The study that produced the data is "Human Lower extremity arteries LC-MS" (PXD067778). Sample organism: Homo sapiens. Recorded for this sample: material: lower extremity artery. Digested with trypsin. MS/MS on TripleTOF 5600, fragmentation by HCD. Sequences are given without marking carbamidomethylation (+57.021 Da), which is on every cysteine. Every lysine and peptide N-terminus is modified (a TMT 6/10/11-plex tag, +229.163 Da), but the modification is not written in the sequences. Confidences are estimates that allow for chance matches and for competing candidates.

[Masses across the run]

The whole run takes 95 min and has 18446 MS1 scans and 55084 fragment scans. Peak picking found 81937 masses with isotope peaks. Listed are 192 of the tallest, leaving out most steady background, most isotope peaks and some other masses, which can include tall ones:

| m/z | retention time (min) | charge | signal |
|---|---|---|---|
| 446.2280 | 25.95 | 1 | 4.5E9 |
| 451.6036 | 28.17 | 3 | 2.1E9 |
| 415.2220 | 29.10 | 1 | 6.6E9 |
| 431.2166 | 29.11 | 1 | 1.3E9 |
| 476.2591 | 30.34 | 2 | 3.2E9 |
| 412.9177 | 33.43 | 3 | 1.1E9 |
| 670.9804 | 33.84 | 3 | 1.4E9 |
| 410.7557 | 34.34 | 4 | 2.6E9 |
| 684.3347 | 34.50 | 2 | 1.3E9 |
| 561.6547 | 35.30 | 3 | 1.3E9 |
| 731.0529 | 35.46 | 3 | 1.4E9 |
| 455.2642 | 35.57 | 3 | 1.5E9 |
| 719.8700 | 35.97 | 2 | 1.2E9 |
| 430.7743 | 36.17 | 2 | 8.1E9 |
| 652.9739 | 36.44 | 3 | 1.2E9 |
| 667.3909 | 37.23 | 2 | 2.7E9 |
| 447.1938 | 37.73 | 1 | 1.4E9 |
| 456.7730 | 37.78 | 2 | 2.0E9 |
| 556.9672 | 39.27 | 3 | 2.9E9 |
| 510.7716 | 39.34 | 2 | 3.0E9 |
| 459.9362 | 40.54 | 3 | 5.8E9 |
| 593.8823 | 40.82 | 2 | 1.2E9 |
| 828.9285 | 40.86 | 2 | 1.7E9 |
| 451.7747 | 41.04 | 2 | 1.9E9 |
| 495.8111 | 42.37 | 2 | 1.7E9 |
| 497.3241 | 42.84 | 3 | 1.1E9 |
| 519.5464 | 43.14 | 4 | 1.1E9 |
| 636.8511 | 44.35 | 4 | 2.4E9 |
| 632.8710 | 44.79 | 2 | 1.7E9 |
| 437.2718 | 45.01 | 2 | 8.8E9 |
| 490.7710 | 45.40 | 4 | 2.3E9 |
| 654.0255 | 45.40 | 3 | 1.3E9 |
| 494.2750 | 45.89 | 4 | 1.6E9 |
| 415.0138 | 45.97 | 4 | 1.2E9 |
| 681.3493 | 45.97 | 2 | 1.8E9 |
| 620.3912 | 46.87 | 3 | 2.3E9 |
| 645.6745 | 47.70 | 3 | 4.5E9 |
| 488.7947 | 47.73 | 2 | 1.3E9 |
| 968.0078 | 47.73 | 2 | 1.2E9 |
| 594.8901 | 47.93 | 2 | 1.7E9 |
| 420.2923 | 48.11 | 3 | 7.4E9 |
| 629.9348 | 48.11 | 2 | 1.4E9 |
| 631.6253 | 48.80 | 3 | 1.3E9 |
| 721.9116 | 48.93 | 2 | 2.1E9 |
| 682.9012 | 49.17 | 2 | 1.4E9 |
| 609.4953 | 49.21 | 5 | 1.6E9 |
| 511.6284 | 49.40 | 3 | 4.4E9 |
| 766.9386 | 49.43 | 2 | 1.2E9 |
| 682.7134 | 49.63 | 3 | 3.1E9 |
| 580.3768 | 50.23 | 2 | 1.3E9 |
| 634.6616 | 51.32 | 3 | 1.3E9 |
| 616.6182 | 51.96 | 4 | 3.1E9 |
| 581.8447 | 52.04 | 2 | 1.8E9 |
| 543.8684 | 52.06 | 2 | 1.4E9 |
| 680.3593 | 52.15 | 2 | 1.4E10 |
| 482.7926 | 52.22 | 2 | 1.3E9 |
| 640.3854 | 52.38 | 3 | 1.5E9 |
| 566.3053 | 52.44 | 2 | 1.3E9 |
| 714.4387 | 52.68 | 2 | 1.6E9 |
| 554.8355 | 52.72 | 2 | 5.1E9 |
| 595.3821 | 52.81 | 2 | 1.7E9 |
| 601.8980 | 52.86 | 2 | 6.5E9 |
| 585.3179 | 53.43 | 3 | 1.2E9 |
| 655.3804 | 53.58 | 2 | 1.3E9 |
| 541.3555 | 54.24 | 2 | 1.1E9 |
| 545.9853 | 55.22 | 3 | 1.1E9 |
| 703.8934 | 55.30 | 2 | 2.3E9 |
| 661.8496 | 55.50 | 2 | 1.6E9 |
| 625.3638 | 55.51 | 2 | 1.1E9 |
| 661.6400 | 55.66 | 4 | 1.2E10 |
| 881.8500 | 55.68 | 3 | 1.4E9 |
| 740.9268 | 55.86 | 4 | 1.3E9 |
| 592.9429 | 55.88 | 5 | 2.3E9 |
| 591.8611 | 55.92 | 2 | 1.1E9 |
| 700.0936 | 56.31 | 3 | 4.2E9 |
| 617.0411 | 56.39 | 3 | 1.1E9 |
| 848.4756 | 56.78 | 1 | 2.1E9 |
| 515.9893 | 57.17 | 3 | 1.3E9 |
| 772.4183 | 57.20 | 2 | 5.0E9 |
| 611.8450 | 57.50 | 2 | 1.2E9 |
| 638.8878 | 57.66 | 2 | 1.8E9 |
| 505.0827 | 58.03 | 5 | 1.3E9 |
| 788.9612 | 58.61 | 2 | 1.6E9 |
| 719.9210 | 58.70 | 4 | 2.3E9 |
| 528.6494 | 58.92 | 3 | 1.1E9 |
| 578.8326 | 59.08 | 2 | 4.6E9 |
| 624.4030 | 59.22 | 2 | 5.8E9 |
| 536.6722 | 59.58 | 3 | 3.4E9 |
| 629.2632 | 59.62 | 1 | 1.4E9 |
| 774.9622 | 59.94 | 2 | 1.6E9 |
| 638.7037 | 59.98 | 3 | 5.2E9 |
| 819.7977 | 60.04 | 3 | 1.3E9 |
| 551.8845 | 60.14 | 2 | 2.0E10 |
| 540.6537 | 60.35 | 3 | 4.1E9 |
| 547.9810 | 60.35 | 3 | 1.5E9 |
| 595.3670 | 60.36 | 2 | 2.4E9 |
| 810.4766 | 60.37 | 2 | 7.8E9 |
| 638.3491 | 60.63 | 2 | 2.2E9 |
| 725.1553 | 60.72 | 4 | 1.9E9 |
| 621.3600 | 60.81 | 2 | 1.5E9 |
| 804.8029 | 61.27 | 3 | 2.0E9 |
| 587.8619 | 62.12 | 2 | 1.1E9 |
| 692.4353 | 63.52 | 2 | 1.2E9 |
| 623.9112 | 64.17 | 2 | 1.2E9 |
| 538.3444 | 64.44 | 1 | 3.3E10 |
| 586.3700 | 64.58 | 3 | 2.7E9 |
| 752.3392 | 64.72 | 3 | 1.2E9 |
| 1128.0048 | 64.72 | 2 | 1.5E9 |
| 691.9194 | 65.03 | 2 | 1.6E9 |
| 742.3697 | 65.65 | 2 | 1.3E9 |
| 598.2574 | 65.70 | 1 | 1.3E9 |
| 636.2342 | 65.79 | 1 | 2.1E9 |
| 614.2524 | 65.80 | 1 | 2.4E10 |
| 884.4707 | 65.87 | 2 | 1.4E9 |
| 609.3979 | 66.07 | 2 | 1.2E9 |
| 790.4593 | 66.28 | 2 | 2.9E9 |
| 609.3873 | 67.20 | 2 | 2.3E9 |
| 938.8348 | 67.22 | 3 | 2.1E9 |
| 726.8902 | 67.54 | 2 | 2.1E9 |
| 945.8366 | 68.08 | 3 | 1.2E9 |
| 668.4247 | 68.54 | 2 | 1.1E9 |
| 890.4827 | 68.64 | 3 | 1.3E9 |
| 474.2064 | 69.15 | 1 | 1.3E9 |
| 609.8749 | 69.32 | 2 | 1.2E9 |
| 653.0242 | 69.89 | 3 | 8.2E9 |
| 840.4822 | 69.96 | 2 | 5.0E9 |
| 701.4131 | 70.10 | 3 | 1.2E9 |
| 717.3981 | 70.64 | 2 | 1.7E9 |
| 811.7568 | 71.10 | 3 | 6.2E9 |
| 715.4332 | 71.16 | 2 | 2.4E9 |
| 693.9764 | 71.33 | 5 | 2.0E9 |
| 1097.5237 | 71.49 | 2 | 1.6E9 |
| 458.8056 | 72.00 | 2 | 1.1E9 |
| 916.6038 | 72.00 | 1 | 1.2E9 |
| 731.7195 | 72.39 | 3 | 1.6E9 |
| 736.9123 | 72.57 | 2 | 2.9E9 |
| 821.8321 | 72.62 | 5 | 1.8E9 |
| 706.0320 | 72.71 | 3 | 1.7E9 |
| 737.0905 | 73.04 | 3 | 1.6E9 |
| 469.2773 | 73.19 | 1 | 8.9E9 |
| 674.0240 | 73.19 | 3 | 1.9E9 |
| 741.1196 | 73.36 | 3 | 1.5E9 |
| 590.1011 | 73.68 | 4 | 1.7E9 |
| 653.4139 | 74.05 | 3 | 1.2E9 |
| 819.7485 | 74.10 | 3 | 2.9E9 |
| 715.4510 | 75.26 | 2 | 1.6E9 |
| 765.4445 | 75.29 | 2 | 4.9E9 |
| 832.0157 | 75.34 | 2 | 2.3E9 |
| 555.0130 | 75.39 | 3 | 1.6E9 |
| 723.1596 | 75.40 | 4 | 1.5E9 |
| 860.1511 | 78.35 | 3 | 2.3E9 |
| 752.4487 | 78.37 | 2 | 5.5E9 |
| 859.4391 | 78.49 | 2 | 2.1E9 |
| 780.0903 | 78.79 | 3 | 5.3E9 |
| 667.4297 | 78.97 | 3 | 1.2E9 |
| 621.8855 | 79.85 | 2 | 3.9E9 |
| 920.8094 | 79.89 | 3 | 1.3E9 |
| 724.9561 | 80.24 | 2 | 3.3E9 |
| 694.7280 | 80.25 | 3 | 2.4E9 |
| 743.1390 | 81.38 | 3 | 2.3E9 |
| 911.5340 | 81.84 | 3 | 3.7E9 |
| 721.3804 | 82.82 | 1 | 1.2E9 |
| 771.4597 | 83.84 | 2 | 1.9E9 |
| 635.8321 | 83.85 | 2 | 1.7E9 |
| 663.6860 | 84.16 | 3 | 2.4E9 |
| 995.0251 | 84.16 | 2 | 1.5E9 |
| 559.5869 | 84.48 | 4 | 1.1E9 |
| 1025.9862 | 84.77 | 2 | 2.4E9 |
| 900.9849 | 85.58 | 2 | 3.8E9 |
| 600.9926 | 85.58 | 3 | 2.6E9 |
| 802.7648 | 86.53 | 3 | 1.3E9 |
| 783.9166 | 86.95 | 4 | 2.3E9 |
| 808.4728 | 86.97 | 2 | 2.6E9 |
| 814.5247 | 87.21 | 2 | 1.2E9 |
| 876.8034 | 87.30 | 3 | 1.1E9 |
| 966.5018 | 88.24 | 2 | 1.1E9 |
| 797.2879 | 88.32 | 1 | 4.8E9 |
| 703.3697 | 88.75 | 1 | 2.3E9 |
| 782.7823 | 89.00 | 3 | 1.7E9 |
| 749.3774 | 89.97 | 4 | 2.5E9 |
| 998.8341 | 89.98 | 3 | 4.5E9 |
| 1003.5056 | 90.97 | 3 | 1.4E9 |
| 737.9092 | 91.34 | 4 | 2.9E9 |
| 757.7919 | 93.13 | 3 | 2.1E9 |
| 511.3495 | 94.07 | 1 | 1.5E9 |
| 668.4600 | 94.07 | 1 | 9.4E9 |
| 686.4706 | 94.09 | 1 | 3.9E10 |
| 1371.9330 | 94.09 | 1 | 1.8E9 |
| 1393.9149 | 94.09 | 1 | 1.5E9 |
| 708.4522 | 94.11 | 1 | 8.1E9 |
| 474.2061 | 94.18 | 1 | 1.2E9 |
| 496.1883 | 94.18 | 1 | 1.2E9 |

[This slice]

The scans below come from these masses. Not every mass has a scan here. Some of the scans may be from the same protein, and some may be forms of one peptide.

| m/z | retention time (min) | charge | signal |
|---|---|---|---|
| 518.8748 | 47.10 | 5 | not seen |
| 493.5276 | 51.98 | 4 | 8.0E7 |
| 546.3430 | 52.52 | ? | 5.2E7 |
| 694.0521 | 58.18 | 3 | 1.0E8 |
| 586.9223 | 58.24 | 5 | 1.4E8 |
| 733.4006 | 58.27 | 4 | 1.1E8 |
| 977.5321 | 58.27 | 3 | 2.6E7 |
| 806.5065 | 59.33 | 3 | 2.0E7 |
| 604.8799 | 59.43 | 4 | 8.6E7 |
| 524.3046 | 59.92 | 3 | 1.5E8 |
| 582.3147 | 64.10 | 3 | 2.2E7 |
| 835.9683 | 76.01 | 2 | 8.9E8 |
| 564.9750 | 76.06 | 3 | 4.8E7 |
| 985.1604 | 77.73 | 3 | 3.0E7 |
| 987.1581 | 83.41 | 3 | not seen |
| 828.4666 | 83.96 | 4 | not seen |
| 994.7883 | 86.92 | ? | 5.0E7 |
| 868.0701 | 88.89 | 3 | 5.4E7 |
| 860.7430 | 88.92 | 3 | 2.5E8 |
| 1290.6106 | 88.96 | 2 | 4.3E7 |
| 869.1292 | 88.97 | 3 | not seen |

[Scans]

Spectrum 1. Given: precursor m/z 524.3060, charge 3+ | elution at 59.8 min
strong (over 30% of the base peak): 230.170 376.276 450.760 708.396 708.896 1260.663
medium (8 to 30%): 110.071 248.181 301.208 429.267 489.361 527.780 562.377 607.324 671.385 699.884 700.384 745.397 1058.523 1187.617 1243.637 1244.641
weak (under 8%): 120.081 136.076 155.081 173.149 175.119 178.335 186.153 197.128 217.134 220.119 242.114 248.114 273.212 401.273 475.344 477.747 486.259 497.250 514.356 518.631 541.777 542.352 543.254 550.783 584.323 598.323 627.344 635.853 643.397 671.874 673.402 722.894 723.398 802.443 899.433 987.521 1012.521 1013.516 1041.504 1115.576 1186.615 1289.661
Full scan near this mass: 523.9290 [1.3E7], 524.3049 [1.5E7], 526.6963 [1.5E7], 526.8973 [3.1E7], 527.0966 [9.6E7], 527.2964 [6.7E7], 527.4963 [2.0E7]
Shortlist: no peptide assigned

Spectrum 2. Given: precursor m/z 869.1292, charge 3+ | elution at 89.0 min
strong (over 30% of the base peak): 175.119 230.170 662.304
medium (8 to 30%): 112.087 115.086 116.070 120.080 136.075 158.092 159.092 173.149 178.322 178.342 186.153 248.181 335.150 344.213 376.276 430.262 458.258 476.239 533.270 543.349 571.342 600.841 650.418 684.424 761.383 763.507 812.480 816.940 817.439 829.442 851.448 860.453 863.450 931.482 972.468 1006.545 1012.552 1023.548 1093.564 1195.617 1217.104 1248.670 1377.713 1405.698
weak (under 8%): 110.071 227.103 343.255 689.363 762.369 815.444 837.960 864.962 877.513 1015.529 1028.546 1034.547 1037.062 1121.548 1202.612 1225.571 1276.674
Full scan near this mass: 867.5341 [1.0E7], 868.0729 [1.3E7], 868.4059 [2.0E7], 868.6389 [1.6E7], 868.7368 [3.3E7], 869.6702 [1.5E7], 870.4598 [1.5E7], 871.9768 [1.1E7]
Shortlist:
1. NNLLQAELEELRAVVEQTER with a sodium ion in place of a proton (+21.982 Da); the site is not settled: 0.90
Source protein: Myosin-7 (MYH7, P12883) (or a close relative)
Fragment annotation: 175.119 y1+ | 533.270 y4+ | 662.304 y5+ | 761.383 y6+ | 860.453 y7+ | 931.482 y8+ | 600.841 y10++ | 344.213 b1+ | 458.258 b2+ | 571.342 b3+ | 684.424 b4+ | 812.480 b5+ | 1034.547 b7+ | 1276.674 b9+ | 1405.698 b10+ | 837.960 b12++ | 1037.062 b16++ | 158.092 y1-NH3+ | 829.442 b12-NH3++ | 864.962 b13-NH3++ | 1028.546 b16-NH3++ | 430.262 a2+ | 543.349 a3+ | 1006.545 a7+ | 1248.670 a9+ | 1377.713 a10+ | 863.450 p-NH3+++ | 112.087 imm. R-NH3 | 230.170 tag ion

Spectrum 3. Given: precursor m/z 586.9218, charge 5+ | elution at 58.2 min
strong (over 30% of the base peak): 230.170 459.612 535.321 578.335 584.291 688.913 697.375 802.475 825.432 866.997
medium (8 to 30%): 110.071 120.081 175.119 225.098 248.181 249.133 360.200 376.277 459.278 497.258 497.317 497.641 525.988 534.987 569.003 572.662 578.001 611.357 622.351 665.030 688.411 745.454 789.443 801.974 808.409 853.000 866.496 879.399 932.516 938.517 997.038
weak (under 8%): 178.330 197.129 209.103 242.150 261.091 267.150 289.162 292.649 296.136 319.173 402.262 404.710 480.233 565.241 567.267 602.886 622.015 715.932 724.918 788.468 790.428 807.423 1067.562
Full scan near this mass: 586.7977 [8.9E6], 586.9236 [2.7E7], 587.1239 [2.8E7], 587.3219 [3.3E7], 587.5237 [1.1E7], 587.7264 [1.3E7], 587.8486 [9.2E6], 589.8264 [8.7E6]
Shortlist:
1. KKMEGDLNEMEIQLSHANR: 0.99
Source protein: Myosin-7 (MYH7, P12883) (or a close relative)
Fragment annotation: 175.119 y1+ | 289.162 y2+ | 360.200 y3+ | 497.258 y4+ | 249.133 y4++ | 584.291 y5+ | 292.649 y5++ | 697.375 y6+ | 825.432 y7+ | 938.517 y8+ | 1067.562 y9+ | 602.886 b4++ | 402.262 b4+++ | 688.913 b6++ | 459.612 b6+++ | 745.454 b7++ | 802.475 b8++ | 535.321 b8+++ | 866.997 b9++ | 578.335 b9+++ | 932.516 b10++ | 622.015 b10+++ | 997.038 b11++ | 665.030 b11+++ | 480.233 y4-NH3+ | 567.267 y5-NH3+ | 807.423 y7-H2O+ | 808.409 y7-NH3+ | 404.710 y7-NH3++ | 209.103 internal HA | 225.098 internal SH | 242.150 internal IQ | 261.091 internal ME | 296.136 internal SHA | 110.071 imm. H | 230.170 tag ion | 622.351 b10+++ isotope

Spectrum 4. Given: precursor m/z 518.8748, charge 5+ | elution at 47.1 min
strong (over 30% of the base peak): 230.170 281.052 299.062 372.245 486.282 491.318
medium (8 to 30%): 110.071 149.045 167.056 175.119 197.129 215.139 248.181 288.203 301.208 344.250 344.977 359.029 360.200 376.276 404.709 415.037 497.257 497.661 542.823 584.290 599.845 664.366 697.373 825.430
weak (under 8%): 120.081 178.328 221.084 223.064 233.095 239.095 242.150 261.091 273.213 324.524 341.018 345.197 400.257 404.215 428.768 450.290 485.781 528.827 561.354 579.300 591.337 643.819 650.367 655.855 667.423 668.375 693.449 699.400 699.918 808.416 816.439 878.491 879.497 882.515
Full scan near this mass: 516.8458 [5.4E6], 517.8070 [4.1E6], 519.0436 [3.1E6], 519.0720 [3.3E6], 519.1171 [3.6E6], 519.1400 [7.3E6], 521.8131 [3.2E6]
Shortlist:
1. KMEGDLNEM[Oxidation]EIQLSHANR at M+1: 0.45
2. KM[Oxidation]EGDLNEMEIQLSHANR at M+1: 0.15
These differ only in where the modification sits.
Source protein: Myosin-7 (MYH7, P12883) (or a close relative), if the peptide is right
Fragment annotation, taking the likeliest candidate: 175.119 y1+ | 360.200 y3+ | 497.257 y4+ | 584.290 y5+ | 697.373 y6+ | 825.430 y7+ | 404.215 y7-H2O++ | 404.709 y7-NH3++ | 110.071 imm. H | 230.170 tag ion

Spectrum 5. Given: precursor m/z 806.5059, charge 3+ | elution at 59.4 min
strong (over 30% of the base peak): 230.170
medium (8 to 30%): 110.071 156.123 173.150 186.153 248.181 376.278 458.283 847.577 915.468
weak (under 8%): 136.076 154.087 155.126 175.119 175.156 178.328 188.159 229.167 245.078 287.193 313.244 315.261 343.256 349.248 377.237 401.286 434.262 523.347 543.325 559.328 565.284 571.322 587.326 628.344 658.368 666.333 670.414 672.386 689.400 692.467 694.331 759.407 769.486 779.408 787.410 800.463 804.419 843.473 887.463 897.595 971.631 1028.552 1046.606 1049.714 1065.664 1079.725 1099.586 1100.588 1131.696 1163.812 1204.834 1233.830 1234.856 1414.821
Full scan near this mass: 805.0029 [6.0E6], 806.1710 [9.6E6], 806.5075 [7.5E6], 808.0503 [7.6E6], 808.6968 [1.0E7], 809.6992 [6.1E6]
Shortlist:
1. LDEAEQLALKGGKK at M+1: 0.50
2. LDEAEQIALKGGKK at M+1: 0.50
Mass alone cannot separate the I and L versions.
Source protein: Myosin-7 (MYH7, P12883) (or a close relative)
Fragment annotation, taking the likeliest candidate: 376.278 y1+ | 847.577 y4+ | 1204.834 y5+ | 343.256 b1+ | 458.283 b2+ | 587.326 b3+ | 658.368 b4+ | 787.410 b5+ | 915.468 b6+ | 1028.552 b7+ | 1099.586 b8+ | 315.261 a1+ | 559.328 a3+ | 759.407 a5+ | 230.170 tag ion | 1100.588 b8+ isotope

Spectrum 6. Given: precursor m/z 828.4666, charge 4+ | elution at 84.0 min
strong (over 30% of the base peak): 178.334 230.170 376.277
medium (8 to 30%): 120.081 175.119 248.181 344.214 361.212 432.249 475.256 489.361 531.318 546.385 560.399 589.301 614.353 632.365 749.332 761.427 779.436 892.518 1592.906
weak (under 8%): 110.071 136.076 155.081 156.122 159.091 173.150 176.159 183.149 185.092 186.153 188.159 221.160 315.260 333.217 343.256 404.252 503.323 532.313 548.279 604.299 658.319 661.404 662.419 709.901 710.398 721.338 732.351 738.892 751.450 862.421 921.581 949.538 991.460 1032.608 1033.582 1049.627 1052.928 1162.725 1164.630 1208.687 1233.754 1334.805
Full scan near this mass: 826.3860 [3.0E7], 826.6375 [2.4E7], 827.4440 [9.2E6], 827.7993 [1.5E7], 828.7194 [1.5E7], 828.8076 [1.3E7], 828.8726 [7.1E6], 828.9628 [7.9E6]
Shortlist:
1. NMEQTIKDLQHRLDEAEQIALK: 0.90
Source protein: Myosin-7 (MYH7, P12883) (or a close relative)
Fragment annotation: 376.277 y1+ | 489.361 y2+ | 560.399 y3+ | 344.214 b1+ | 475.256 b2+ | 604.299 b3+ | 732.351 b4+ | 709.901 b8++ | 1033.582 b13++ | 110.071 imm. H | 230.170 tag ion | 710.398 b8++ isotope
Looks chimeric with: MAVTFIGNSTAIQELFKR (3+, m/z 828.81): 175.119 y1+ | 432.249 b2+ | 531.318 b3+ | 632.365 b4+ | 779.436 b5+ | 892.518 b6+ | 921.581 y5+ | 949.538 b7+ | 1049.627 y6+ | 1162.725 y7+ | 1233.754 y8+ | 1334.805 y9+ | 1592.906 y12+

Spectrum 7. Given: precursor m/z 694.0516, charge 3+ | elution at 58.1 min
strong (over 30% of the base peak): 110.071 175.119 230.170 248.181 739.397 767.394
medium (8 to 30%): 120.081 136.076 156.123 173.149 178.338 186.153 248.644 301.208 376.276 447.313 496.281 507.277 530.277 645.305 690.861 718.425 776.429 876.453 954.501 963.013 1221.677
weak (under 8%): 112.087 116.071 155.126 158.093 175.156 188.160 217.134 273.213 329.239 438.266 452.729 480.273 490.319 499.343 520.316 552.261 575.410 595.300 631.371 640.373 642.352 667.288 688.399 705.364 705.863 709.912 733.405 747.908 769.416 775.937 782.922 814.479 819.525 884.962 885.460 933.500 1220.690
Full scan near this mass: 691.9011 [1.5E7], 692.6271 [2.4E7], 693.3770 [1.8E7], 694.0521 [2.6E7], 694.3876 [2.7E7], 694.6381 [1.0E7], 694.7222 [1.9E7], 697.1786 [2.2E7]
Shortlist:
1. ANDDLKENIAIVER + a sodium ion in place of a proton (+21.982 Da) (site open): 0.90
Source protein: Myosin-7 (MYH7, P12883) (or a close relative)
Fragment annotation: 175.119 y1+ | 814.479 y7+ | 718.425 y10++ | 775.937 y11++ | 301.208 b1+ | 530.277 b3+ | 645.305 b4+ | 690.861 b8++ | 782.922 b10++ | 158.093 y1-NH3+ | 709.912 y10-NH3++ | 273.213 a1+ | 112.087 imm. R-NH3 | 230.170 tag ion

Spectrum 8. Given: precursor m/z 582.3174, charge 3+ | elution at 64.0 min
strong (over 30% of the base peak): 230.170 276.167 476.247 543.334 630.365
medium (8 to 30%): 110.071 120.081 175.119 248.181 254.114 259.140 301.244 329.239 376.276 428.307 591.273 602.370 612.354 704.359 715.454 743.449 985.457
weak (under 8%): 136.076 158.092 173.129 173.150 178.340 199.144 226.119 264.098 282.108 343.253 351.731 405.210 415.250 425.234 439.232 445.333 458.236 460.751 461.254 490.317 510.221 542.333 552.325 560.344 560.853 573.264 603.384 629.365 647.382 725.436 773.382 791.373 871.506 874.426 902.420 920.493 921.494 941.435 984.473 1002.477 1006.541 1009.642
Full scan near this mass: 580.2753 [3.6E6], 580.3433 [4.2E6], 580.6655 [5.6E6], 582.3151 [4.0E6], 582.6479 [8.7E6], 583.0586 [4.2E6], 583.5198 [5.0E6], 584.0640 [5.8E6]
Shortlist:
1. VVDSLQTS[Dehydrated]LDAETR: 0.75
2. VVDSLQT[Dehydrated]SLDAETR: 0.10
These differ only in where the modification sits.
Source protein: Myosin-7 (MYH7, P12883) (or a close relative)
Fragment annotation, taking the likeliest candidate: 175.119 y1+ | 276.167 y2+ | 405.210 y3+ | 476.247 y4+ | 591.273 y5+ | 704.359 y6+ | 773.382 y7+ | 874.426 y8+ | 1002.477 y9+ | 329.239 b1+ | 428.307 b2+ | 543.334 b3+ | 630.365 b4+ | 743.449 b5+ | 871.506 b6+ | 158.092 y1-NH3+ | 259.140 y2-NH3+ | 458.236 y4-H2O+ | 573.264 y5-H2O+ | 984.473 y9-H2O+ | 985.457 y9-NH3+ | 612.354 b4-H2O+ | 725.436 b5-H2O+ | 301.244 a1+ | 602.370 a4+ | 715.454 a5+ | 230.170 tag ion

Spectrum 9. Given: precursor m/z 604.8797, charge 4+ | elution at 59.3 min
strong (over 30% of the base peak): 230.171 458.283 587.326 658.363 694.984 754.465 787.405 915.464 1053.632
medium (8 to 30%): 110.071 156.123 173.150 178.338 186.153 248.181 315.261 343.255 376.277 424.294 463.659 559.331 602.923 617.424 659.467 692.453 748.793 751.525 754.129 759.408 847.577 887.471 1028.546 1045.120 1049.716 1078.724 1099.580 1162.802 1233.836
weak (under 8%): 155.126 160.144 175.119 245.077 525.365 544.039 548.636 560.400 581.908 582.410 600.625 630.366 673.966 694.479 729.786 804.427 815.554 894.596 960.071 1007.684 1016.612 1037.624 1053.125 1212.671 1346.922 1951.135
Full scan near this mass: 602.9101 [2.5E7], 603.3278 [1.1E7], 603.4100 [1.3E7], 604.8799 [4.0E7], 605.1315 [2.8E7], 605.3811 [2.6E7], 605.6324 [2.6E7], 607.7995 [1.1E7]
Shortlist:
1. LDEAEQLALKGGKK: 0.50
2. LDEAEQIALKGGKK: 0.50
Mass alone cannot separate the I and L versions.
Source protein: Myosin-7 (MYH7, P12883) (or a close relative)
Fragment annotation, taking the likeliest candidate: 376.277 y1+ | 847.577 y4+ | 424.294 y4++ | 602.923 y5++ | 659.467 y6++ | 694.984 y7++ | 463.659 y7+++ | 751.525 y8++ | 815.554 y9++ | 544.039 y9+++ | 1037.624 y13++ | 343.255 b1+ | 458.283 b2+ | 587.326 b3+ | 658.363 b4+ | 787.405 b5+ | 915.464 b6+ | 1028.546 b7+ | 1099.580 b8+ | 1212.671 b9+ | 315.261 a1+ | 559.331 a3+ | 630.366 a4+ | 759.408 a5+ | 887.471 a6+ | 600.625 p-NH3++++ | 245.077 internal DE | 230.171 tag ion

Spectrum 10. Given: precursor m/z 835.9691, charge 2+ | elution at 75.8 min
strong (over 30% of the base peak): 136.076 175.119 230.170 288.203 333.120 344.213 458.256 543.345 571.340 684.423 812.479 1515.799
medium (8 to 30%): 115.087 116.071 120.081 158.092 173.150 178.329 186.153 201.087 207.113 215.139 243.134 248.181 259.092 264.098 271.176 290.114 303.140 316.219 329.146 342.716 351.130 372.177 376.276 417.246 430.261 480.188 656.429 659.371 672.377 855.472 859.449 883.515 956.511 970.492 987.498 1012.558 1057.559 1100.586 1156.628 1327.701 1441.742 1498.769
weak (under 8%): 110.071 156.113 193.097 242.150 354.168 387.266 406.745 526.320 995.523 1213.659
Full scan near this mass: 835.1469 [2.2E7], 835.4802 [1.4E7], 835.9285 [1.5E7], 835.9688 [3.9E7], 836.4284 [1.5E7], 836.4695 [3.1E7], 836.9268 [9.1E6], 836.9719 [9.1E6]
Against scan 2, the neutral mass is about 934.44 Da lighter. Recurring here: scan 2's b1+, b2+, b3+, b4+, b5+ and y1+.
Shortlist:
1. NNLLQAELEELR: 0.99
Source protein: Myosin-7 (MYH7, P12883) (or a close relative)
Fragment annotation: 175.119 y1+ | 288.203 y2+ | 417.246 y3+ | 659.371 y5+ | 859.449 y7+ | 987.498 y8+ | 1100.586 y9+ | 1213.659 y10+ | 1327.701 y11+ | 344.213 b1+ | 458.256 b2+ | 571.340 b3+ | 684.423 b4+ | 812.479 b5+ | 883.515 b6+ | 1012.558 b7+ | 158.092 y1-NH3+ | 271.176 y2-NH3+ | 970.492 y8-NH3+ | 995.523 b7-NH3+ | 316.219 a1+ | 430.261 a2+ | 543.345 a3+ | 656.429 a4+ | 201.087 internal AE | 215.139 internal EL-CO | 242.150 internal LQ | 243.134 internal EL | 259.092 internal EE | 329.146 internal QAE | 372.177 internal ELE | 230.170 tag ion

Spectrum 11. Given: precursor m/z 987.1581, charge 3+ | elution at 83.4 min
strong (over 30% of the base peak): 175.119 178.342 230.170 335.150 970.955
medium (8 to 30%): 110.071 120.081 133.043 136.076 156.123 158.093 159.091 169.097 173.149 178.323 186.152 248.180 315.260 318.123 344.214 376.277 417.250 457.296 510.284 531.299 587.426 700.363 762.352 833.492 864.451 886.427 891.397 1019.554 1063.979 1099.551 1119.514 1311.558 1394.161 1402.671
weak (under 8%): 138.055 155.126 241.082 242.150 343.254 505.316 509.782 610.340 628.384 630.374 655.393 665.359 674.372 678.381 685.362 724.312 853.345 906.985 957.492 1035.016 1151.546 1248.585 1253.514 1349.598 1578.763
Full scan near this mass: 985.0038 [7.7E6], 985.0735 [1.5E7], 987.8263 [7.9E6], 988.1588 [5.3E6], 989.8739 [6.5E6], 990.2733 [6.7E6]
Shortlist:
1. KMDADLSQLQTEVEEAVQECR with a sodium ion in place of a proton (+21.982 Da); the site is not settled: 0.90
Source protein: Myosin-7 (MYH7, P12883)
Fragment annotation: 175.119 y1+ | 335.150 y2+ | 762.352 y6+ | 891.397 y7+ | 1119.514 y9+ | 970.955 y16++ | 1063.979 y18++ | 587.426 b1+ | 833.492 b3+ | 417.250 b3++ | 1019.554 b5+ | 510.284 b5++ | 610.340 b7++ | 674.372 b8++ | 1035.016 b14++ | 1099.551 b15++ | 158.093 y1-NH3+ | 318.123 y2-NH3+ | 1253.514 y10-NH3+ | 665.359 b8-H2O++ | 133.043 imm. C(cam) | 230.170 tag ion

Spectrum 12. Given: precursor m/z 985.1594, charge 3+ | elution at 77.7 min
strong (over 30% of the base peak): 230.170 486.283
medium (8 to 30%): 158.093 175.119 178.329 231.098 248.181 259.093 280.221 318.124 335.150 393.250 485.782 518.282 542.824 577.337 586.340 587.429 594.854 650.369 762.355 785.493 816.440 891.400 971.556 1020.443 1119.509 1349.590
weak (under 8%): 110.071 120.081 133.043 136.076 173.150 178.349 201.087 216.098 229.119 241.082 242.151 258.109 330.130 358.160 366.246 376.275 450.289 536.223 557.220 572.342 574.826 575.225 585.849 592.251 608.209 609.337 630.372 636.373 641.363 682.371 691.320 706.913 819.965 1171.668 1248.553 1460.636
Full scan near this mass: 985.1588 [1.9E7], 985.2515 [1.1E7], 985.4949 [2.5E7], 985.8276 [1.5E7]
Relative to scan 11, the neutral mass is about 6.00 Da lighter. Recurring here: that scan's b1+, y1+, y2+, y6+, y7+ and y9+.
Shortlist:
1. KM[Oxidation]DADLSQLQTEVEEAVQECR: 0.99
Source protein: Myosin-7 (MYH7, P12883)
Fragment annotation: 175.119 y1+ | 335.150 y2+ | 592.251 y4+ | 691.320 y5+ | 762.355 y6+ | 891.400 y7+ | 1020.443 y8+ | 1119.509 y9+ | 1248.553 y10+ | 1349.590 y11+ | 587.429 b1+ | 518.282 b5++ | 574.826 b6++ | 682.371 b8++ | 158.093 y1-NH3+ | 318.124 y2-NH3+ | 575.225 y4-NH3+ | 1460.636 y12-NH3+ | 785.493 b3-CH4SO+ | 971.556 b5-CH4SO+ | 1171.668 b7-CH4SO+ | 609.337 b7-H2O++ | 330.130 internal EEA | 358.160 internal EVE | 133.043 imm. C(cam) | 230.170 tag ion

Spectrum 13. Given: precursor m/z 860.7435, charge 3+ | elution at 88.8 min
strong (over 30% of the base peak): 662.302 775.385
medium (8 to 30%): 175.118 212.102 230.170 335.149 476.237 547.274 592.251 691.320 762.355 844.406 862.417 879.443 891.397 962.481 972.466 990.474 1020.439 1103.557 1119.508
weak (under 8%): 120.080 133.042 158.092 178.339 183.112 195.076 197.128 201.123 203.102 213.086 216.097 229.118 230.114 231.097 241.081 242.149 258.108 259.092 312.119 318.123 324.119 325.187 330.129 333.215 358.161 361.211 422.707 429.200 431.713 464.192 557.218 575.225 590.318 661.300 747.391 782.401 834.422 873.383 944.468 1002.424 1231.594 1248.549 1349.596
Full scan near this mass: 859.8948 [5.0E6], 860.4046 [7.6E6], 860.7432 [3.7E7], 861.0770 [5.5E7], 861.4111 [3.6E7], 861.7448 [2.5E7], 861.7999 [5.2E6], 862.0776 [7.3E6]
Compared with scan 12, this peptide measures about 373.25 Da lighter. Recurring here: that scan's y4+, y5+, y6+, y7+, y8+, y9+, y10+ and y11+.
Shortlist:
1. MDADLSQLQTEVEEAVQECR: 0.99
Source protein: Myosin-7 (MYH7, P12883)
Fragment annotation: 175.118 y1+ | 335.149 y2+ | 464.192 y3+ | 592.251 y4+ | 691.320 y5+ | 762.355 y6+ | 891.397 y7+ | 1020.439 y8+ | 1119.508 y9+ | 1248.549 y10+ | 1349.596 y11+ | 361.211 b1+ | 476.237 b2+ | 547.274 b3+ | 662.302 b4+ | 775.385 b5+ | 862.417 b6+ | 990.474 b7+ | 1103.557 b8+ | 158.092 y1-NH3+ | 318.123 y2-NH3+ | 575.225 y4-NH3+ | 873.383 y7-H2O+ | 1002.424 y8-H2O+ | 844.406 b6-H2O+ | 972.466 b7-H2O+ | 333.215 a1+ | 747.391 a5+ | 834.422 a6+ | 962.481 a7+ | 183.112 internal LS-H2O | 201.123 internal LS | 203.102 internal TE-CO | 212.102 internal QT-H2O | 213.086 internal TE-H2O | 216.097 internal SQ | 229.118 internal DL | 230.114 internal QT | 231.097 internal TE | 241.081 internal EE-H2O | 242.149 internal QL | 258.108 internal QE | 259.092 internal EE | 312.119 internal EEA-H2O | 330.129 internal EEA | 358.161 internal EVE | 429.200 internal VEEA | 133.042 imm. C(cam) | 230.170 tag ion

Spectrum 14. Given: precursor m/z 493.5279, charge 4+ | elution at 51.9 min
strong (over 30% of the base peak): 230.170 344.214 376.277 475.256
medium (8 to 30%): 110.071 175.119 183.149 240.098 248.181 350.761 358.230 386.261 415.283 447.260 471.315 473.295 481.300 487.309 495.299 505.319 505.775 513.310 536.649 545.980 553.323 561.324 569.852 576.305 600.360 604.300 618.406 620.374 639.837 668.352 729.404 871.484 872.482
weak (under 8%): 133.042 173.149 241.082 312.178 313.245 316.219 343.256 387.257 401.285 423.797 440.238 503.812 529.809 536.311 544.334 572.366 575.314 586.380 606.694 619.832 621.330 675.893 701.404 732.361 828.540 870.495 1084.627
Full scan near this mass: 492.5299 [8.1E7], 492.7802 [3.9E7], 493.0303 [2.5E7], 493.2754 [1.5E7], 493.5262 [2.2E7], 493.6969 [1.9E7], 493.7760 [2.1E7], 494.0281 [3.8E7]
Relative to scan 6, this peptide measures about 1339.75 Da lighter. Shared peaks include that scan's b1+, b2+, b3+ and b4+.
Shortlist:
1. NMEQTIKDLQHR: 0.99
Source protein: Myosin-7 (MYH7, P12883) (or a close relative)
Fragment annotation: 175.119 y1+ | 312.178 y2+ | 440.238 y3+ | 553.323 y4+ | 668.352 y5+ | 513.310 y6++ | 569.852 y7++ | 620.374 y8++ | 344.214 b1+ | 475.256 b2+ | 604.300 b3+ | 732.361 b4+ | 675.893 y9-NH3++ | 316.219 a1+ | 447.260 a2+ | 576.305 a3+ | 586.380 internal IKD | 110.071 imm. H | 230.170 tag ion

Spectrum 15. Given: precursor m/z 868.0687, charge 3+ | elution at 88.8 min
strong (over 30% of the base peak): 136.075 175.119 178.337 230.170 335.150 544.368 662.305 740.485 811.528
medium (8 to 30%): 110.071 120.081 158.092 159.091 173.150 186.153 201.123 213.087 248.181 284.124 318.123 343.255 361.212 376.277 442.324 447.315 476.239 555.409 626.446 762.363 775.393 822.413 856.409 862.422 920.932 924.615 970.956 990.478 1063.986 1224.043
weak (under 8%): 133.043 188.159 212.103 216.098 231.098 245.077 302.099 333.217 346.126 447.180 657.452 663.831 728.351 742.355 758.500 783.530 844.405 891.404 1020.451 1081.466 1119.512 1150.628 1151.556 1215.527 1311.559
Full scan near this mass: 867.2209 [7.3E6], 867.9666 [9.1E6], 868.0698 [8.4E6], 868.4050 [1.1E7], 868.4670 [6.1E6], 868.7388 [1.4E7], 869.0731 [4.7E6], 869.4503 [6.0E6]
Relative to scan 13, this peptide measures about 21.98 Da heavier. The peaks in common include scan 13's b6+, b7+, y1+, y2+, y6+, y7+, y8+ and y9+.
Shortlist:
1. MDADLSQLQTEVEEAVQECR and a sodium ion in place of a proton (+21.982 Da), position not fixed by the fragments: 0.90
Source protein: Myosin-7 (MYH7, P12883)
Fragment annotation: 175.119 y1+ | 335.150 y2+ | 762.363 y6+ | 891.404 y7+ | 1020.451 y8+ | 1119.512 y9+ | 970.956 y16++ | 1063.986 y18++ | 361.212 b1+ | 476.239 b2+ | 662.305 b4+ | 775.393 b5+ | 862.422 b6+ | 990.478 b7+ | 158.092 y1-NH3+ | 318.123 y2-NH3+ | 844.405 b6-H2O+ | 333.217 a1+ | 302.099 internal DAD | 133.043 imm. C(cam) | 230.170 tag ion

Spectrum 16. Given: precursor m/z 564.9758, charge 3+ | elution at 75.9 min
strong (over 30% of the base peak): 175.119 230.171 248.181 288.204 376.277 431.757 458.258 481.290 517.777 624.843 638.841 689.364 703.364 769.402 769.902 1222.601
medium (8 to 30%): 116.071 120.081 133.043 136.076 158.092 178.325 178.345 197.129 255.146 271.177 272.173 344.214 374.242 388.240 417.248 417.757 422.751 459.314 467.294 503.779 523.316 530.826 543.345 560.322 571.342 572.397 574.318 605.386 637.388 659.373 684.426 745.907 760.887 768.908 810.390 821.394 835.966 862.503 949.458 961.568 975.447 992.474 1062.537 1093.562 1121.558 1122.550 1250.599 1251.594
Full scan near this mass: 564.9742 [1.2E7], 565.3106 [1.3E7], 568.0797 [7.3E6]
Compared with scan 10, this peptide measures about 21.98 Da heavier. Recurring here: that scan's b1+, b2+, b3+, b4+, y1+, y2+, y3+ and y5+.
Shortlist:
1. NNLLQAELEELR with a sodium ion in place of a proton (+21.982 Da) (unlocalised): 0.90
Source protein: Myosin-7 (MYH7, P12883) (or a close relative)
Fragment annotation: 175.119 y1+ | 288.204 y2+ | 417.248 y3+ | 659.373 y5+ | 344.214 b1+ | 458.258 b2+ | 571.342 b3+ | 684.426 b4+ | 158.092 y1-NH3+ | 271.177 y2-NH3+ | 992.474 y8-NH3+ | 543.345 a3+ | 230.171 tag ion

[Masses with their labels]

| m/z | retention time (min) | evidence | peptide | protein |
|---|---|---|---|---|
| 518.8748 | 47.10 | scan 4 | KMEGDLNEM[Oxidation]EIQLSHANR at M+1 (only a guess) | MYH7 (or a close relative), if the peptide is right |
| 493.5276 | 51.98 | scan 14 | NMEQTIKDLQHR | MYH7 (or a close relative) |
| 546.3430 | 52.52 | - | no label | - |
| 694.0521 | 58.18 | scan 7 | ANDDLKENIAIVER, carrying a sodium ion in place of a proton (+21.982 Da) at an undetermined site | MYH7 (or a close relative) |
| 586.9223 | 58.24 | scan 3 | KKMEGDLNEMEIQLSHANR | MYH7 (or a close relative) |
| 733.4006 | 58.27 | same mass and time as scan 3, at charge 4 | KKMEGDLNEMEIQLSHANR | MYH7 (or a close relative) |
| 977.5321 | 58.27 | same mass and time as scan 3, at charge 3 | KKMEGDLNEMEIQLSHANR | MYH7 (or a close relative) |
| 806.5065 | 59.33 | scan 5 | LDEAEQLALKGGKK at M+1 (I or L uncertain) | MYH7 (or a close relative) |
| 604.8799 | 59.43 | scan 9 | LDEAEQLALKGGKK (I or L uncertain) | MYH7 (or a close relative) |
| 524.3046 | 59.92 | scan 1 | no label | - |
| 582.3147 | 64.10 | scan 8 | VVDSLQTS[Dehydrated]LDAETR (site uncertain) | MYH7 (or a close relative) |
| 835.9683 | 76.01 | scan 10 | NNLLQAELEELR | MYH7 (or a close relative) |
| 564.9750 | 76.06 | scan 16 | NNLLQAELEELR plus a sodium ion in place of a proton (+21.982 Da), site not determined | MYH7 (or a close relative) |
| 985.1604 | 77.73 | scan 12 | KM[Oxidation]DADLSQLQTEVEEAVQECR | MYH7 |
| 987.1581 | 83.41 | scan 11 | KMDADLSQLQTEVEEAVQECR with a sodium ion in place of a proton (+21.982 Da); the site is not settled | MYH7 |
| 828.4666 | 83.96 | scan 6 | NMEQTIKDLQHRLDEAEQIALK | MYH7 (or a close relative) |
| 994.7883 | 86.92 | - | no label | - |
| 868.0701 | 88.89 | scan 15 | MDADLSQLQTEVEEAVQECR plus a sodium ion in place of a proton (+21.982 Da), site not determined | MYH7 |
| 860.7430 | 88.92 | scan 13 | MDADLSQLQTEVEEAVQECR | MYH7 |
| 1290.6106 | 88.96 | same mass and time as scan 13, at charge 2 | MDADLSQLQTEVEEAVQECR | MYH7 |
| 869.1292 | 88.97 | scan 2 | NNLLQAELEELRAVVEQTER, carrying a sodium ion in place of a proton (+21.982 Da) at an undetermined site | MYH7 (or a close relative) |

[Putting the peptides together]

- Scans 2, 3, 5, 6, 7, 8, 9, 10, 11, 12, 13, 14, 15 and 16: 10 peptides of Myosin-7 (MYH7, P12883). These scans cover residues 1593-1606, 1616-1634, 1663-1676, 1678-1697, 1729-1749 and 1785-1810 of its 1935 residues. 8 of the peptides could also come from a close relative. Scan 4 may belong here too.